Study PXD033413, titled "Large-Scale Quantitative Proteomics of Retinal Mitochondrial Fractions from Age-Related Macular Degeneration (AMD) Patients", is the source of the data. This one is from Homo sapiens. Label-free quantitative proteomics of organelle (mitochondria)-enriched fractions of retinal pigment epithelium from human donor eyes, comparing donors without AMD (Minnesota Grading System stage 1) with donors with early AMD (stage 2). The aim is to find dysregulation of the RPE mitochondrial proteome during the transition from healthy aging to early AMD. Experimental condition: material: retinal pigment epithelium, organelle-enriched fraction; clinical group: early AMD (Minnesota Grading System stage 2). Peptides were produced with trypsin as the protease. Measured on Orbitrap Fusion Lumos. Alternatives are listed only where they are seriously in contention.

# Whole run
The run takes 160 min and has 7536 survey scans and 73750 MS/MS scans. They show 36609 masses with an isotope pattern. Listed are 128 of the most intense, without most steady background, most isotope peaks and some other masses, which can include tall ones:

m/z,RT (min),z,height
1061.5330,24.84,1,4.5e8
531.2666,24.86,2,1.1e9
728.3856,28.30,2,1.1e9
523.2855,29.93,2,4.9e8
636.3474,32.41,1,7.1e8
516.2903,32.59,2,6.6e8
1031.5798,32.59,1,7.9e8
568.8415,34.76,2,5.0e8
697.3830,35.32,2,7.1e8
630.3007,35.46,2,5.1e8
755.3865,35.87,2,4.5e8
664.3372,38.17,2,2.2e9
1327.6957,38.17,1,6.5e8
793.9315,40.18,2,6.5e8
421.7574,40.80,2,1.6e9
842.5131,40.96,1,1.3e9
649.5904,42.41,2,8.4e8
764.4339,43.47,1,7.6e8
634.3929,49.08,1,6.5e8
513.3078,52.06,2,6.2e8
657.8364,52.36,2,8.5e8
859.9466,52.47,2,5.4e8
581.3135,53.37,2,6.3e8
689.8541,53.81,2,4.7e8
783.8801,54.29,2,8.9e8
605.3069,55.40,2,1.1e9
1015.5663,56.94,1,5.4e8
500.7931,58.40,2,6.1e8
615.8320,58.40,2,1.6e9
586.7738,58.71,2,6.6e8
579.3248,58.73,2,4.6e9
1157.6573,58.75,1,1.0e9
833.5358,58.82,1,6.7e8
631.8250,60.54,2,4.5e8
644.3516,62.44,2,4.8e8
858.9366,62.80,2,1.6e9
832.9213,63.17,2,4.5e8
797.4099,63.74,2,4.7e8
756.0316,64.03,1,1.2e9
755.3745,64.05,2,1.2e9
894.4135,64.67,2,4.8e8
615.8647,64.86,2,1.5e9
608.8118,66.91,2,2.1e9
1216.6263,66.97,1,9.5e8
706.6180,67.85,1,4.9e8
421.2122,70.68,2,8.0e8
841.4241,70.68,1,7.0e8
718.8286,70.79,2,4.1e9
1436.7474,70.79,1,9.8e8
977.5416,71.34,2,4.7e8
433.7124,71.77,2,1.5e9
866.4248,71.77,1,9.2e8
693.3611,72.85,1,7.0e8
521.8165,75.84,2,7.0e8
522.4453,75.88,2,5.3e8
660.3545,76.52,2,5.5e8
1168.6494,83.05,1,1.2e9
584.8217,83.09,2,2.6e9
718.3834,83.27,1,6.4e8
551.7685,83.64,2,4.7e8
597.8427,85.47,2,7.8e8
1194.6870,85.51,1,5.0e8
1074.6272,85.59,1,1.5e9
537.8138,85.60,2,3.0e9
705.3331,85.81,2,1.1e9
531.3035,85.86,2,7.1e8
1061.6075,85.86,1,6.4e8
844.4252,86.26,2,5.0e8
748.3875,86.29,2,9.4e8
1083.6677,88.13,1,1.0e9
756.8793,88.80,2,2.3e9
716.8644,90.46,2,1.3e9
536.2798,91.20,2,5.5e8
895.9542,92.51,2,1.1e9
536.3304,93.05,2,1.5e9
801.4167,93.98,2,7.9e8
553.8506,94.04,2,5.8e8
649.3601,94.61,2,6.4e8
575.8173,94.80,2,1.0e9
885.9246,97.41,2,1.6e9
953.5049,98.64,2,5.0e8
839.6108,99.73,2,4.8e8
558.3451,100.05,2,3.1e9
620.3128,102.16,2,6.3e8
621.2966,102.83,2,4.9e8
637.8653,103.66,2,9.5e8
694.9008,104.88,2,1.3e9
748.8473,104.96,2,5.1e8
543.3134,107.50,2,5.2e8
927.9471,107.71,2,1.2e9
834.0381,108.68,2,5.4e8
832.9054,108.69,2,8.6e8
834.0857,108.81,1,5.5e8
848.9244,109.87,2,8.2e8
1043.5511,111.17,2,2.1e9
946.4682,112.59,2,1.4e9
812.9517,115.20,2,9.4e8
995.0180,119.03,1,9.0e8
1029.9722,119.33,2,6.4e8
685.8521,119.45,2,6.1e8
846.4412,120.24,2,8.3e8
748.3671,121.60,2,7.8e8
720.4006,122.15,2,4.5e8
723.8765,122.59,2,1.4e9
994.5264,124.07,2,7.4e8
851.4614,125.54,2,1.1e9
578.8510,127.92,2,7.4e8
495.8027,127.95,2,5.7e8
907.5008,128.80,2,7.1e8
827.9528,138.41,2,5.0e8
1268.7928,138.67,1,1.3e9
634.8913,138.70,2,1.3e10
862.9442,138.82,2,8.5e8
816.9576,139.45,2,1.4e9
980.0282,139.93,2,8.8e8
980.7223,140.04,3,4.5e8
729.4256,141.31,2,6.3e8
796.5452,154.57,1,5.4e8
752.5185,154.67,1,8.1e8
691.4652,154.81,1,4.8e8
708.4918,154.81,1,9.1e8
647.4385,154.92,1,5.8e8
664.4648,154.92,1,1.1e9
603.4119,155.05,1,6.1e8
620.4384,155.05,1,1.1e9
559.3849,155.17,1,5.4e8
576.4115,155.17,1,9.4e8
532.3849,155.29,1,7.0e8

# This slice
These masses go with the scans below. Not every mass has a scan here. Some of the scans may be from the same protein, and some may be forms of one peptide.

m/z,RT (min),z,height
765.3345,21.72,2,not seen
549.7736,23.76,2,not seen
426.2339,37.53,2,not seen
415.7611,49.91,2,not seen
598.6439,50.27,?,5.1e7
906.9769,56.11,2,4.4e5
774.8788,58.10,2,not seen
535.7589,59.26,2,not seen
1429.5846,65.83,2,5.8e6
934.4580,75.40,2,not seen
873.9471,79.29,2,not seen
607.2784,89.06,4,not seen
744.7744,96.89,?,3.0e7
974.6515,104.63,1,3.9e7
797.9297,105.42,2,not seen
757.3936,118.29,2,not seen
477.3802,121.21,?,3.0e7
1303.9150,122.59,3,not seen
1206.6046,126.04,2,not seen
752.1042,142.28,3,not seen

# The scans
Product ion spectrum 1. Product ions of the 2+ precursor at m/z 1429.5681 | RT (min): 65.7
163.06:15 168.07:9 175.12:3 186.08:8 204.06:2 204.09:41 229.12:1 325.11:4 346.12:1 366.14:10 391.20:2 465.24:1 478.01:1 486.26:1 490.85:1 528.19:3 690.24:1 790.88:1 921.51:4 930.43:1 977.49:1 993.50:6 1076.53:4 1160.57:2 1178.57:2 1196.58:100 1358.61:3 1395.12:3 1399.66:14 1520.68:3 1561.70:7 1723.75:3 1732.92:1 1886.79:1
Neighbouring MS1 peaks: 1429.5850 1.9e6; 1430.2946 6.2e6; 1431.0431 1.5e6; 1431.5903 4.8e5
Putative peptide: DIFN(HexNAc2Hex9)ITDR [fairly confident]
Source protein: Retinal-specific phospholipid-transporting ATPase ABCA4 (ABCA4, P78363)
Marked peaks:
m/z 175.12: y1+
m/z 391.20: y3+
m/z 229.12: b2+
m/z 486.26: y4-H2O+
m/z 168.07: HexNAc-2H2O
m/z 186.08: HexNAc-H2O
m/z 204.09: HexNAc
m/z 366.14: HexHexNAc
m/z 528.19: Hex2HexNAc
m/z 993.50: Y0+
m/z 1196.58: Y1+
m/z 1399.66: Y2+
m/z 1561.70: Y3+
m/z 1723.75: Y4+

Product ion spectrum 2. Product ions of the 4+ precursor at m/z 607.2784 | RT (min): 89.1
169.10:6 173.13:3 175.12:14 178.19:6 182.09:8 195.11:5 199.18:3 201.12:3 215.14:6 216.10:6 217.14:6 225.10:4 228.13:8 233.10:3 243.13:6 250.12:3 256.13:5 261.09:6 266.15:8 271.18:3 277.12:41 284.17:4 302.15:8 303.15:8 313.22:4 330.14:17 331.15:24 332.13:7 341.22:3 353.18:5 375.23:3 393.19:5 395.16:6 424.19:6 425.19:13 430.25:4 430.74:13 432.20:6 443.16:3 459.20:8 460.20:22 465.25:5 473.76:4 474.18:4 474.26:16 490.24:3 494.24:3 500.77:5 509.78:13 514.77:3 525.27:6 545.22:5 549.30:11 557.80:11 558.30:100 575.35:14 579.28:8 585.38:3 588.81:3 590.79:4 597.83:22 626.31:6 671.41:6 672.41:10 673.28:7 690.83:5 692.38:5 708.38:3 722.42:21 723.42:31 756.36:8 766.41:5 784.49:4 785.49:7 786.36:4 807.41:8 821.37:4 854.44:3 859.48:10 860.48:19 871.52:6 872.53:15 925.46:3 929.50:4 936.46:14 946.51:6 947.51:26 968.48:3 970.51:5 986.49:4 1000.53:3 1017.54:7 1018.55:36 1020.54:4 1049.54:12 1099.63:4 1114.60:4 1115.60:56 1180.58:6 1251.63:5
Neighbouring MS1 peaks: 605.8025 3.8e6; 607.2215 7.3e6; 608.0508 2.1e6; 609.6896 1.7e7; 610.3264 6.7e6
Putative peptide: SQEEAQLEMEAMLEDTGLHHK [fairly confident]
Source protein: Retinal-specific phospholipid-transporting ATPase ABCA4 (ABCA4, P78363)
Marked peaks:
m/z 284.17: y2+
m/z 692.38: y6+
m/z 807.41: y7+
m/z 936.46: y8+
m/z 1049.54: y9+
m/z 525.27: y9++
m/z 1180.58: y10+
m/z 590.79: y10++
m/z 1251.63: y11+
m/z 626.31: y11++
m/z 690.83: y12++
m/z 756.36: y13++
m/z 216.10: b2+
m/z 474.18: b4+
m/z 545.22: b5+
m/z 673.28: b6+
m/z 786.36: b7+
Probable co-eluting peptide: LGGLSISPAGIVK (2+), giving b3+ 228.13, b4+ 341.22, y7+ 671.41, y8+ 784.49, y9+ 871.52

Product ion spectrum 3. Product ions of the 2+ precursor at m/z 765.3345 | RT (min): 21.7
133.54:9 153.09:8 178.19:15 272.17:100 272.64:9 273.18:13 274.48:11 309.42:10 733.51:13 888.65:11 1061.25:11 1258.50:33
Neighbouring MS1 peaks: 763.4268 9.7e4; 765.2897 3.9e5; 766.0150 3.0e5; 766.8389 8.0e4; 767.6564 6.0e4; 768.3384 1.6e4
Putative peptide: MSAFDMSHGFFPR [tentative]
Source protein: Zinc finger protein 562 (ZNF562, Q6V9R5), if the peptide is right
Marked peaks:
m/z 272.17: y2+
m/z 1258.50: b11+

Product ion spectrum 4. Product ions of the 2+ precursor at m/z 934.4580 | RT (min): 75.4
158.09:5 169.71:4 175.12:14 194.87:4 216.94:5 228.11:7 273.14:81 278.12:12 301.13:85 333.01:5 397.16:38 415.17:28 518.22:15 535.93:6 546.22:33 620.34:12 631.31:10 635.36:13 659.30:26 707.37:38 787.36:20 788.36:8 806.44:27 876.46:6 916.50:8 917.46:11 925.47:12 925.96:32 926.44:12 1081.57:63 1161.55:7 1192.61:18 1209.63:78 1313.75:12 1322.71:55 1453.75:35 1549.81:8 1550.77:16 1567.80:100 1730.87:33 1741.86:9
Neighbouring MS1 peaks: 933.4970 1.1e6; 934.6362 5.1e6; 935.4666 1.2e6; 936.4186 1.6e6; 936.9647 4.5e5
Putative peptide: HYNMLQFQVSSSSLAR [confident]
Source protein: Retinal-specific phospholipid-transporting ATPase ABCA4 (ABCA4, P78363)
Marked peaks:
m/z 175.12: y1+
m/z 620.34: y6+
m/z 707.37: y7+
m/z 806.44: y8+
m/z 1081.57: y10+
m/z 1209.63: y11+
m/z 1322.71: y12+
m/z 1453.75: y13+
m/z 1567.80: y14+
m/z 1730.87: y15+
m/z 301.13: b2+
m/z 415.17: b3+
m/z 546.22: b4+
m/z 659.30: b5+
m/z 787.36: b6+
m/z 1161.55: b9+
m/z 158.09: y1-NH3+
m/z 916.50: y9-H2O+
m/z 917.46: y9-NH3+
m/z 1192.61: y11-NH3+
m/z 1550.77: y14-NH3+
m/z 397.16: b3-H2O+
m/z 273.14: a2+
m/z 518.22: a4+
m/z 631.31: a5+
m/z 925.47: precursor-H2O++
m/z 925.96: precursor-NH3++
m/z 278.12: YN internal

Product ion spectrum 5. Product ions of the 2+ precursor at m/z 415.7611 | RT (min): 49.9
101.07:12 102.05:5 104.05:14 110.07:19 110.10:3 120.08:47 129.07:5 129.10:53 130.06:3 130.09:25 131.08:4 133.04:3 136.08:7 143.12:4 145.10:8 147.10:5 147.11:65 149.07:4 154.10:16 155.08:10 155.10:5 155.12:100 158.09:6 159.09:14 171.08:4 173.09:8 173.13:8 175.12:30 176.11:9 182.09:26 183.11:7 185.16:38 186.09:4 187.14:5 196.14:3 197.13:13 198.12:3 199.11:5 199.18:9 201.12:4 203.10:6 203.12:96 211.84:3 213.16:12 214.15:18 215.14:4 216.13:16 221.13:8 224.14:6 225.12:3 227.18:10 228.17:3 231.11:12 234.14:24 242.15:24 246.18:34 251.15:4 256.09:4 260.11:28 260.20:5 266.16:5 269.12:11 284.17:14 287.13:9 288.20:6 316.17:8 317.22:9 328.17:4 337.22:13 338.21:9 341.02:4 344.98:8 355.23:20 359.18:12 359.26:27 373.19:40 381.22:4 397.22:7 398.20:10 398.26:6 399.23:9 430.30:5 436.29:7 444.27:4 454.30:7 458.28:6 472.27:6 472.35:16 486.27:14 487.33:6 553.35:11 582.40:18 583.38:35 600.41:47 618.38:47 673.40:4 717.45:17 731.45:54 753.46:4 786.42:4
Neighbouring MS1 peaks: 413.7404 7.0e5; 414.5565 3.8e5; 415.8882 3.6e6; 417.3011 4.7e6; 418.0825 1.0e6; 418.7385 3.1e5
Putative peptide: VMQIIVK [confident]
Source protein: Protein kinase C theta type (PRKCQ, Q04759)
Marked peaks:
m/z 147.11: y1+
m/z 246.18: y2+
m/z 359.26: y3+
m/z 472.35: y4+
m/z 600.41: y5+
m/z 731.45: y6+
m/z 231.11: b2+
m/z 129.10: y1-H2O+
m/z 130.09: y1-NH3+
m/z 228.17: y2-H2O+
m/z 583.38: y5-NH3+
m/z 203.12: a2+
m/z 355.23: QII internal
m/z 373.19: MQI internal
m/z 454.30: QIIV internal
m/z 486.27: MQII internal
m/z 101.07: Q immonium
m/z 104.05: M immonium

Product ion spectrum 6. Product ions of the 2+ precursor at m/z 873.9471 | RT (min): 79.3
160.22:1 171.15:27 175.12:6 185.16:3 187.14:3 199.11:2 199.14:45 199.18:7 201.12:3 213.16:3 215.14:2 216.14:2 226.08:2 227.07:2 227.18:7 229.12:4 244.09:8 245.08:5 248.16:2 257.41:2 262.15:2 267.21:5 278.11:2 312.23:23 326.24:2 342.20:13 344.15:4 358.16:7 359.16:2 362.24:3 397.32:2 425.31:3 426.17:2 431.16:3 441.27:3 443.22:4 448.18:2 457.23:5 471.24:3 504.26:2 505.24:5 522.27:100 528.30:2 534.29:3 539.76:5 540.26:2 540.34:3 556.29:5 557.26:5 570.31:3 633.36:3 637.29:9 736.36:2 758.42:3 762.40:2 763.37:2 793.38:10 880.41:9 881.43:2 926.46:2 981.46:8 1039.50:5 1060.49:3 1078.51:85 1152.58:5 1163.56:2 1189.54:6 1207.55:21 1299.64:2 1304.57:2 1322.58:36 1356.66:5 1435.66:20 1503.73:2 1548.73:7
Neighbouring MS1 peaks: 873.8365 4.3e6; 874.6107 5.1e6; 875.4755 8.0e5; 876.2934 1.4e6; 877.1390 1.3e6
Putative peptide: VVILDEPTSGVDPYSR [confident]
Source protein: Retinal-specific phospholipid-transporting ATPase ABCA4 (ABCA4, P78363)
Marked peaks:
m/z 175.12: y1+
m/z 262.15: y2+
m/z 522.27: y4+
m/z 637.29: y5+
m/z 736.36: y6+
m/z 793.38: y7+
m/z 880.41: y8+
m/z 981.46: y9+
m/z 1078.51: y10+
m/z 539.76: y10++
m/z 1207.55: y11+
m/z 1322.58: y12+
m/z 1435.66: y13+
m/z 1548.73: y14+
m/z 199.14: b2+
m/z 312.23: b3+
m/z 425.31: b4+
m/z 540.34: b5+
m/z 504.26: y4-H2O+
m/z 505.24: y4-NH3+
m/z 1060.49: y10-H2O+
m/z 1189.54: y11-H2O+
m/z 1304.57: y12-H2O+
m/z 171.15: a2+
m/z 397.32: a4+
m/z 185.16: VI-CO internal
m/z 199.18: IL-CO internal
m/z 201.12: LD-CO internal
m/z 213.16: VI internal
m/z 227.07: DE-H2O internal
m/z 227.18: IL internal
m/z 229.12: LD internal
m/z 245.08: DE internal
m/z 326.24: VIL internal
m/z 342.20: ILD internal
m/z 358.16: LDE internal
m/z 359.16: SGVD internal
m/z 441.27: VILD internal
m/z 471.24: ILDE internal
m/z 557.26: PTSGVD internal
Probable co-eluting peptide: DQFGFINYEVGDSKK (2+), giving b2+ 244.09, y3+ 362.24, b4+ 448.18, y5+ 534.29, y6+ 633.36, y9+ 1039.50, y10+ 1152.58

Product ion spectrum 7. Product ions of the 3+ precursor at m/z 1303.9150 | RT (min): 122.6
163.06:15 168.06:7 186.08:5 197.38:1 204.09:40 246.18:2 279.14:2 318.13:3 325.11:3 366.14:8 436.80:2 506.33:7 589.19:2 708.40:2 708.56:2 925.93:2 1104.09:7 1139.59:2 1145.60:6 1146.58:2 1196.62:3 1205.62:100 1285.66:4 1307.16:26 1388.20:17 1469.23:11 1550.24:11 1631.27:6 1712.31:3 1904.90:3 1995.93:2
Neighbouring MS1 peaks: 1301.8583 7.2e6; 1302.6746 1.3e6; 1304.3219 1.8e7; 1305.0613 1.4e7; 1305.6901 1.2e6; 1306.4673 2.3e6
Putative peptide: STEILQDLTDRN(HexNAc2Hex8)ISDFLVK [fairly confident]
Source protein: Retinal-specific phospholipid-transporting ATPase ABCA4 (ABCA4, P78363)
Marked peaks:
m/z 246.18: y2+
m/z 506.33: y4+
m/z 708.40: y6+
m/z 318.13: b3+
m/z 168.06: HexNAc-2H2O
m/z 186.08: HexNAc-H2O
m/z 204.09: HexNAc
m/z 366.14: HexHexNAc
m/z 1104.09: Y0++
m/z 1205.62: Y1++
m/z 1307.16: Y2++
m/z 1388.20: Y3++
m/z 1469.23: Y4++
m/z 1550.24: Y5++

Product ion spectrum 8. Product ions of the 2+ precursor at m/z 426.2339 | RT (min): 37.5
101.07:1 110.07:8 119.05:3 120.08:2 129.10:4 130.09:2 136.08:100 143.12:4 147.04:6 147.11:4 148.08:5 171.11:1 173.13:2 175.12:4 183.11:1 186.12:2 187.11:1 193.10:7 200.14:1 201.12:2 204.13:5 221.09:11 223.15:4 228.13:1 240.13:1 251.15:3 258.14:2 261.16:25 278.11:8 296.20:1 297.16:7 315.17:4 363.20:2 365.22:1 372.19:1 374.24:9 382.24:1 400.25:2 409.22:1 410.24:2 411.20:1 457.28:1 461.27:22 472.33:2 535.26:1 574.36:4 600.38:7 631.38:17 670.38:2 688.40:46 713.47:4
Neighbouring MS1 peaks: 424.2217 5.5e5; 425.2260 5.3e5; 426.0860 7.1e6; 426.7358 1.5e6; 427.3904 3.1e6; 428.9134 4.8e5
Putative peptide: YGGISIGGK [confident]
Source protein: Retinal-specific phospholipid-transporting ATPase ABCA4 (ABCA4, P78363)
Marked peaks:
m/z 147.11: y1+
m/z 204.13: y2+
m/z 261.16: y3+
m/z 374.24: y4+
m/z 461.27: y5+
m/z 574.36: y6+
m/z 631.38: y7+
m/z 688.40: y8+
m/z 221.09: b2+
m/z 278.11: b3+
m/z 129.10: y1-H2O+
m/z 130.09: y1-NH3+
m/z 186.12: y2-H2O+
m/z 187.11: y2-NH3+
m/z 670.38: y8-H2O+
m/z 193.10: a2+
m/z 143.12: GI-CO internal
m/z 171.11: GI internal
m/z 173.13: IS-CO internal
m/z 183.11: IS-H2O internal
m/z 201.12: IS internal
m/z 228.13: GGI internal
m/z 240.13: GIS-H2O internal
m/z 258.14: GIS internal
m/z 315.17: GGIS internal
m/z 136.08: Y immonium

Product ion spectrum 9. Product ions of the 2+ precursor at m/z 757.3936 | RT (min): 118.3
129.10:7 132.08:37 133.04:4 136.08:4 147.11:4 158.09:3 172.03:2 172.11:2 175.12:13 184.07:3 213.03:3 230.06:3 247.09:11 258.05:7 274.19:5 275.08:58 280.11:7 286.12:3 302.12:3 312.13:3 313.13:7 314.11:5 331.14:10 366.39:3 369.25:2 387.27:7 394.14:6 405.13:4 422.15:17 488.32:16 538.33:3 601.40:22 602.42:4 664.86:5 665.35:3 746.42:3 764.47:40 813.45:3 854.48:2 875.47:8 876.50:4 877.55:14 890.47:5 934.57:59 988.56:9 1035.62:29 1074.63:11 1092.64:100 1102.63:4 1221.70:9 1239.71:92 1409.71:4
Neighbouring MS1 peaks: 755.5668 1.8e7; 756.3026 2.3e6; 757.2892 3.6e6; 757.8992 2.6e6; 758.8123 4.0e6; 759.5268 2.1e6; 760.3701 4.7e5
Putative peptide: NC(cam)FGTGLYLTLVR [confident]
Source protein: Retinal-specific phospholipid-transporting ATPase ABCA4 (ABCA4, P78363)
Marked peaks:
m/z 175.12: y1+
m/z 274.19: y2+
m/z 387.27: y3+
m/z 488.32: y4+
m/z 601.40: y5+
m/z 764.47: y6+
m/z 877.55: y7+
m/z 934.57: y8+
m/z 1035.62: y9+
m/z 1092.64: y10+
m/z 1239.71: y11+
m/z 275.08: b2+
m/z 422.15: b3+
m/z 158.09: y1-NH3+
m/z 1074.63: y10-H2O+
m/z 1221.70: y11-H2O+
m/z 258.05: b2-NH3+
m/z 405.13: b3-NH3+
m/z 247.09: a2+
m/z 133.04: C(cam) immonium
m/z 136.08: Y immonium

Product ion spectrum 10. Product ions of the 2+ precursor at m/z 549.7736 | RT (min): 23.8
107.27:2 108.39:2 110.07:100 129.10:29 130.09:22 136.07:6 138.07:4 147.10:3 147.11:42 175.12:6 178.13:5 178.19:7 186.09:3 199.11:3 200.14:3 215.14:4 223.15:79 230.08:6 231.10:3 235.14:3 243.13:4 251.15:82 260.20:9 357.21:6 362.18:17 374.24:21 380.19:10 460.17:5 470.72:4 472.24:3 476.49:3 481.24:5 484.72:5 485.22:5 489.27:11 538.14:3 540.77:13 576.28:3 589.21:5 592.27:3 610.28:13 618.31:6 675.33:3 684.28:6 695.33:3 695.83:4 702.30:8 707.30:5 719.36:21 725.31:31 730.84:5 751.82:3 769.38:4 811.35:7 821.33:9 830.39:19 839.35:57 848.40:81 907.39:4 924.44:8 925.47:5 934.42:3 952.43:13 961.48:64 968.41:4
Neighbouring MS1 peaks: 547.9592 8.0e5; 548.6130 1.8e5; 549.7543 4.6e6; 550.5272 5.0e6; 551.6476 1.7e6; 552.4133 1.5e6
Putative peptide: HLETEDNIK [confident]
Source protein: Retinal-specific phospholipid-transporting ATPase ABCA4 (ABCA4, P78363)
Marked peaks:
m/z 147.11: y1+
m/z 260.20: y2+
m/z 374.24: y3+
m/z 489.27: y4+
m/z 618.31: y5+
m/z 719.36: y6+
m/z 848.40: y7+
m/z 961.48: y8+
m/z 251.15: b2+
m/z 380.19: b3+
m/z 481.24: b4+
m/z 610.28: b5+
m/z 725.31: b6+
m/z 839.35: b7+
m/z 952.43: b8+
m/z 129.10: y1-H2O+
m/z 130.09: y1-NH3+
m/z 357.21: y3-NH3+
m/z 472.24: y4-NH3+
m/z 830.39: y7-H2O+
m/z 362.18: b3-H2O+
m/z 592.27: b5-H2O+
m/z 707.30: b6-H2O+
m/z 821.33: b7-H2O+
m/z 934.42: b8-H2O+
m/z 223.15: a2+
m/z 811.35: a7+
m/z 924.44: a8+
m/z 540.77: precursor-H2O++
m/z 215.14: LE-CO internal
m/z 230.08: DN internal
m/z 231.10: ET internal
m/z 243.13: LE internal
m/z 460.17: TEDN internal
m/z 110.07: H immonium

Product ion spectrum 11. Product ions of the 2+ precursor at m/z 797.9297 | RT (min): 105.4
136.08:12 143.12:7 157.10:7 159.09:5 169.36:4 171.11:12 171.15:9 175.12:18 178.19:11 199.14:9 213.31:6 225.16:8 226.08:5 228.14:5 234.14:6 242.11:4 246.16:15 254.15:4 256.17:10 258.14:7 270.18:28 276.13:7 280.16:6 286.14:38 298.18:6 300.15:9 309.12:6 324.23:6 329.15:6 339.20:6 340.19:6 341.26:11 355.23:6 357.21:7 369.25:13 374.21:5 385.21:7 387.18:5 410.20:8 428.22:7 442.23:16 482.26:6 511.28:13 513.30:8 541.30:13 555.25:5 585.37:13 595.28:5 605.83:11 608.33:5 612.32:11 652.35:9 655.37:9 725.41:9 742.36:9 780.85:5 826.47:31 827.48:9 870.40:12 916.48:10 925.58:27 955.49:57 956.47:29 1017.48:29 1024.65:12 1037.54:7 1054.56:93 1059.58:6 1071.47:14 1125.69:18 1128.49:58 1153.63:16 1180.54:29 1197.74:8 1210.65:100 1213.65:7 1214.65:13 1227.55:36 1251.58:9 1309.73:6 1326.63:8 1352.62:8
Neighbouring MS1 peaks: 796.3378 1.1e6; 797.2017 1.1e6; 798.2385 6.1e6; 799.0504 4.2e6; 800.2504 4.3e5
Putative peptide: GDLVGVVETLTHQAR [confident]
Source protein: Patatin-like phospholipase domain-containing protein 7 (PNPLA7, Q6ZV29)
Marked peaks:
m/z 175.12: y1+
m/z 246.16: y2+
m/z 374.21: y3+
m/z 511.28: y4+
m/z 612.32: y5+
m/z 725.41: y6+
m/z 826.47: y7+
m/z 955.49: y8+
m/z 1054.56: y9+
m/z 1153.63: y10+
m/z 1210.65: y11+
m/z 605.83: y11++
m/z 1309.73: y12+
m/z 655.37: y12++
m/z 286.14: b3+
m/z 385.21: b4+
m/z 442.23: b5+
m/z 541.30: b6+
m/z 1037.54: y9-NH3+
m/z 258.14: a3+
m/z 357.21: a4+
m/z 513.30: a6+
m/z 157.10: VG internal
m/z 171.15: VV-CO internal
m/z 199.14: VV internal
m/z 256.17: VGV internal
m/z 270.18: LVG internal
m/z 355.23: VGVV internal
m/z 369.25: LVGV internal

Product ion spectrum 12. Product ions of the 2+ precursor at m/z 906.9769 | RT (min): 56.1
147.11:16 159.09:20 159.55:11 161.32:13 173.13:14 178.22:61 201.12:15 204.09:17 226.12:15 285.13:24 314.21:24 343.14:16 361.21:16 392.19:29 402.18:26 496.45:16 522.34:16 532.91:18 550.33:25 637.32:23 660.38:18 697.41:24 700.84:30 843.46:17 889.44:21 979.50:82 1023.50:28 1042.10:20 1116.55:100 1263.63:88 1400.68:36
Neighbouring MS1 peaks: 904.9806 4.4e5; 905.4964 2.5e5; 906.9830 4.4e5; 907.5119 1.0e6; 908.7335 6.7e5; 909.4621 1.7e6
Putative peptide: SLIVHFHGGGFVAQTSR [fairly confident]
Source protein: Hormone-sensitive lipase (LIPE, Q05469)
Marked peaks:
m/z 979.50: y10+
m/z 1116.55: y11+
m/z 1263.63: y12+
m/z 1400.68: y13+
m/z 700.84: y13++
m/z 201.12: b2+
m/z 314.21: b3+
m/z 550.33: b5+
m/z 697.41: b6+
m/z 173.13: a2+
m/z 522.34: a5+
m/z 285.13: HF internal

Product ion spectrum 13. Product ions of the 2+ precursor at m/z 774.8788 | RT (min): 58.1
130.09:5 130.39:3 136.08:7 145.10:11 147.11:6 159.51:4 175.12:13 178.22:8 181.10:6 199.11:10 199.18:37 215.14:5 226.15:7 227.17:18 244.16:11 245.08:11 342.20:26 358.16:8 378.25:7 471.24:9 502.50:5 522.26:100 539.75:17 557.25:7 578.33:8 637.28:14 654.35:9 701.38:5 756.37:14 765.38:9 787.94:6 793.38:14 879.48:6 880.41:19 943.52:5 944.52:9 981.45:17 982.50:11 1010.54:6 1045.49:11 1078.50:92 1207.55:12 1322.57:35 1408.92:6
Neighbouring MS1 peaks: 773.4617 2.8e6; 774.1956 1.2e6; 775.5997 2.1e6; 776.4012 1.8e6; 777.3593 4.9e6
Against scan 6, this peptide measures about 198.14 Da lighter. Recurring here: scan 6's y5+, y7+, y8+, y9+, y10+, y10++, y11+ and y12+. Moved by the same mass: that scan's b4+ to 227.17 (b2+ here), b5+ to 342.20 (b3+ here).
Putative peptide: ILDEPTSGVDPYSR [confident]
Source protein: Retinal-specific phospholipid-transporting ATPase ABCA4 (ABCA4, P78363)
Marked peaks:
m/z 175.12: y1+
m/z 522.26: y4+
m/z 637.28: y5+
m/z 793.38: y7+
m/z 880.41: y8+
m/z 981.45: y9+
m/z 1078.50: y10+
m/z 539.75: y10++
m/z 1207.55: y11+
m/z 1322.57: y12+
m/z 227.17: b2+
m/z 342.20: b3+
m/z 471.24: b4+
m/z 756.37: b7+
m/z 199.18: a2+
m/z 181.10: PT-H2O internal
m/z 199.11: PT internal
m/z 245.08: DE internal
m/z 557.25: PTSGVD internal
m/z 136.08: Y immonium

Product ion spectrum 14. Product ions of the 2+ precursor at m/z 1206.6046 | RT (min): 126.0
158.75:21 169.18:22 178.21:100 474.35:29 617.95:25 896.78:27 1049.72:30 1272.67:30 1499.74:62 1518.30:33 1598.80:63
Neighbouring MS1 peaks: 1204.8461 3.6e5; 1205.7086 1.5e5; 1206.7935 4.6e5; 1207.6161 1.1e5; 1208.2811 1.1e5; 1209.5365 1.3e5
Putative peptide: QADC(cam)ILIVGLGDQEPTVGELER [tentative]
Source protein: Patatin-like phospholipase domain-containing protein 7 (PNPLA7, Q6ZV29), if the peptide is right
Marked peaks:
m/z 1499.74: y14+
m/z 1598.80: y15+

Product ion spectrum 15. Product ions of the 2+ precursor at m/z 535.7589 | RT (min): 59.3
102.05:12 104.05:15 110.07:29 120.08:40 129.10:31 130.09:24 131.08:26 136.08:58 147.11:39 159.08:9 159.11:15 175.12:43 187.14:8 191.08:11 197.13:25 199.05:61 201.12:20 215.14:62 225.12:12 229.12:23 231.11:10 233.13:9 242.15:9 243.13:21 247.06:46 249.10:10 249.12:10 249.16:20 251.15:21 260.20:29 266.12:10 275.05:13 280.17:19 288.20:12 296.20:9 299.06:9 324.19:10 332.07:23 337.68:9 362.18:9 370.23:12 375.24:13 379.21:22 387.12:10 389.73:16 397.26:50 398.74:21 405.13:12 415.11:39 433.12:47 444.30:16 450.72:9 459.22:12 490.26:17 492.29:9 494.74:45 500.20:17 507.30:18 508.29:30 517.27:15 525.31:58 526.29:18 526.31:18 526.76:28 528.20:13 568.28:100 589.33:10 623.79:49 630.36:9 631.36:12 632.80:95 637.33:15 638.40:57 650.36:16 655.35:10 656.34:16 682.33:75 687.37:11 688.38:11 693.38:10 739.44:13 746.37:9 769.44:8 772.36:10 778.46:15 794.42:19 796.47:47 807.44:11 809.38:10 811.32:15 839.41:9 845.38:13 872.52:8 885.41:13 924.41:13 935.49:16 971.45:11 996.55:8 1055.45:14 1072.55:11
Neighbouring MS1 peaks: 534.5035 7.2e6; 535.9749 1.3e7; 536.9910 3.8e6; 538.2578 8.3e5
Putative peptide: C(pyrocam)MGTIQHLK [leaning]
Source protein: Retinal-specific phospholipid-transporting ATPase ABCA4 (ABCA4, P78363), if the peptide is right
Marked peaks:
m/z 147.11: y1+
m/z 260.20: y2+
m/z 397.26: y3+
m/z 525.31: y4+
m/z 638.40: y5+
m/z 739.44: y6+
m/z 370.23: y6++
m/z 796.47: y7+
m/z 398.74: y7++
m/z 275.05: b2+
m/z 332.07: b3+
m/z 433.12: b4+
m/z 811.32: b7+
m/z 924.41: b8+
m/z 129.10: y1-H2O+
m/z 130.09: y1-NH3+
m/z 507.30: y4-H2O+
m/z 508.29: y4-NH3+
m/z 778.46: y7-H2O+
m/z 389.73: y7-H2O++
m/z 415.11: b4-H2O+
m/z 247.06: a2+
m/z 405.13: a4+
m/z 526.76: precursor-H2O++
m/z 379.21: IQH internal
m/z 492.29: IQHL internal
m/z 104.05: M immonium
m/z 110.07: H immonium

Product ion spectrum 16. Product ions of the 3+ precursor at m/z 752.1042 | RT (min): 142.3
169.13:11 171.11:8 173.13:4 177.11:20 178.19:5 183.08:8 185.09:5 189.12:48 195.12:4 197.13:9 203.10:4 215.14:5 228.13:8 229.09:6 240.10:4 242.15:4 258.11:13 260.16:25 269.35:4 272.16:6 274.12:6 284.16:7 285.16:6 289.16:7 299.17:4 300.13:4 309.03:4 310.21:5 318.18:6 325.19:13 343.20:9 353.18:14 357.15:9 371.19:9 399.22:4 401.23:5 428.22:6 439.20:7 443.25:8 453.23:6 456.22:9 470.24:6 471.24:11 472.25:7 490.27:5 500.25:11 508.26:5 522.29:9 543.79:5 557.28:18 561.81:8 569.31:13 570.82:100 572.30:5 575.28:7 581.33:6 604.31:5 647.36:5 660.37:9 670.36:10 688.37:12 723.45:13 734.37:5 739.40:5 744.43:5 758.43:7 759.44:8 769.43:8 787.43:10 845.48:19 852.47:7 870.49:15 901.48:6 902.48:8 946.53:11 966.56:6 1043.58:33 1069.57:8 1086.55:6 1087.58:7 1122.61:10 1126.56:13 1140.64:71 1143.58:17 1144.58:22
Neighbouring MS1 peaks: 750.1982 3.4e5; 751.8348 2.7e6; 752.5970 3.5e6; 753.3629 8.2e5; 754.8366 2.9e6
Putative peptide: TTTLSILTGLLPPTSGTVLVGGR [fairly confident]
Source protein: Retinal-specific phospholipid-transporting ATPase ABCA4 (ABCA4, P78363)
Marked peaks:
m/z 289.16: y3+
m/z 845.48: y9+
m/z 946.53: y10+
m/z 1043.58: y11+
m/z 522.29: y11++
m/z 1140.64: y12+
m/z 570.82: y12++
m/z 203.10: b2+
m/z 1122.61: y12-H2O+
m/z 561.81: y12-H2O++
m/z 185.09: b2-H2O+
m/z 399.22: b4-H2O+
m/z 870.49: b9-H2O+

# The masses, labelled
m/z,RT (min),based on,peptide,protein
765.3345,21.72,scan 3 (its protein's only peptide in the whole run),MSAFDMSHGFFPR (uncertain),"ZNF562, if the peptide is right (rests on one peptide)"
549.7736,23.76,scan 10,HLETEDNIK,ABCA4
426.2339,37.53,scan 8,YGGISIGGK,ABCA4
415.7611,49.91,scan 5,VMQIIVK,PRKCQ
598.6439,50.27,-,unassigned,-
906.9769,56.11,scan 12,SLIVHFHGGGFVAQTSR,LIPE
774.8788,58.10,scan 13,ILDEPTSGVDPYSR,ABCA4
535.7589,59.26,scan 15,C(pyrocam)MGTIQHLK (uncertain),"ABCA4, if the peptide is right"
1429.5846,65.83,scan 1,DIFN(HexNAc2Hex9)ITDR,ABCA4
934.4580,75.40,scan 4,HYNMLQFQVSSSSLAR,ABCA4
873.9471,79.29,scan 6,VVILDEPTSGVDPYSR,ABCA4
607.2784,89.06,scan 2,SQEEAQLEMEAMLEDTGLHHK,ABCA4
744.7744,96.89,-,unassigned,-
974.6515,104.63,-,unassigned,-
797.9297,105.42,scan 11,GDLVGVVETLTHQAR,PNPLA7
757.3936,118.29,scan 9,NC(cam)FGTGLYLTLVR,ABCA4
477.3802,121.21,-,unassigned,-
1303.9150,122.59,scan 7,STEILQDLTDRN(HexNAc2Hex8)ISDFLVK,ABCA4
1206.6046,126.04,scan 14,QADC(cam)ILIVGLGDQEPTVGELER (uncertain),"PNPLA7, if the peptide is right"
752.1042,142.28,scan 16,TTTLSILTGLLPPTSGTVLVGGR,ABCA4

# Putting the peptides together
- Scans 1, 2, 4, 6, 7, 8, 9, 10, 13 and 16: 10 peptides of Retinal-specific phospholipid-transporting ATPase ABCA4 (ABCA4, P78363). These scans cover residues 501-508, 970-992, 1034-1054, 1082-1097, 1149-1161, 1518-1536, 1557-1565, 1608-1616 and 2202-2217 of its 2273 residues. Scan 15 may belong here too.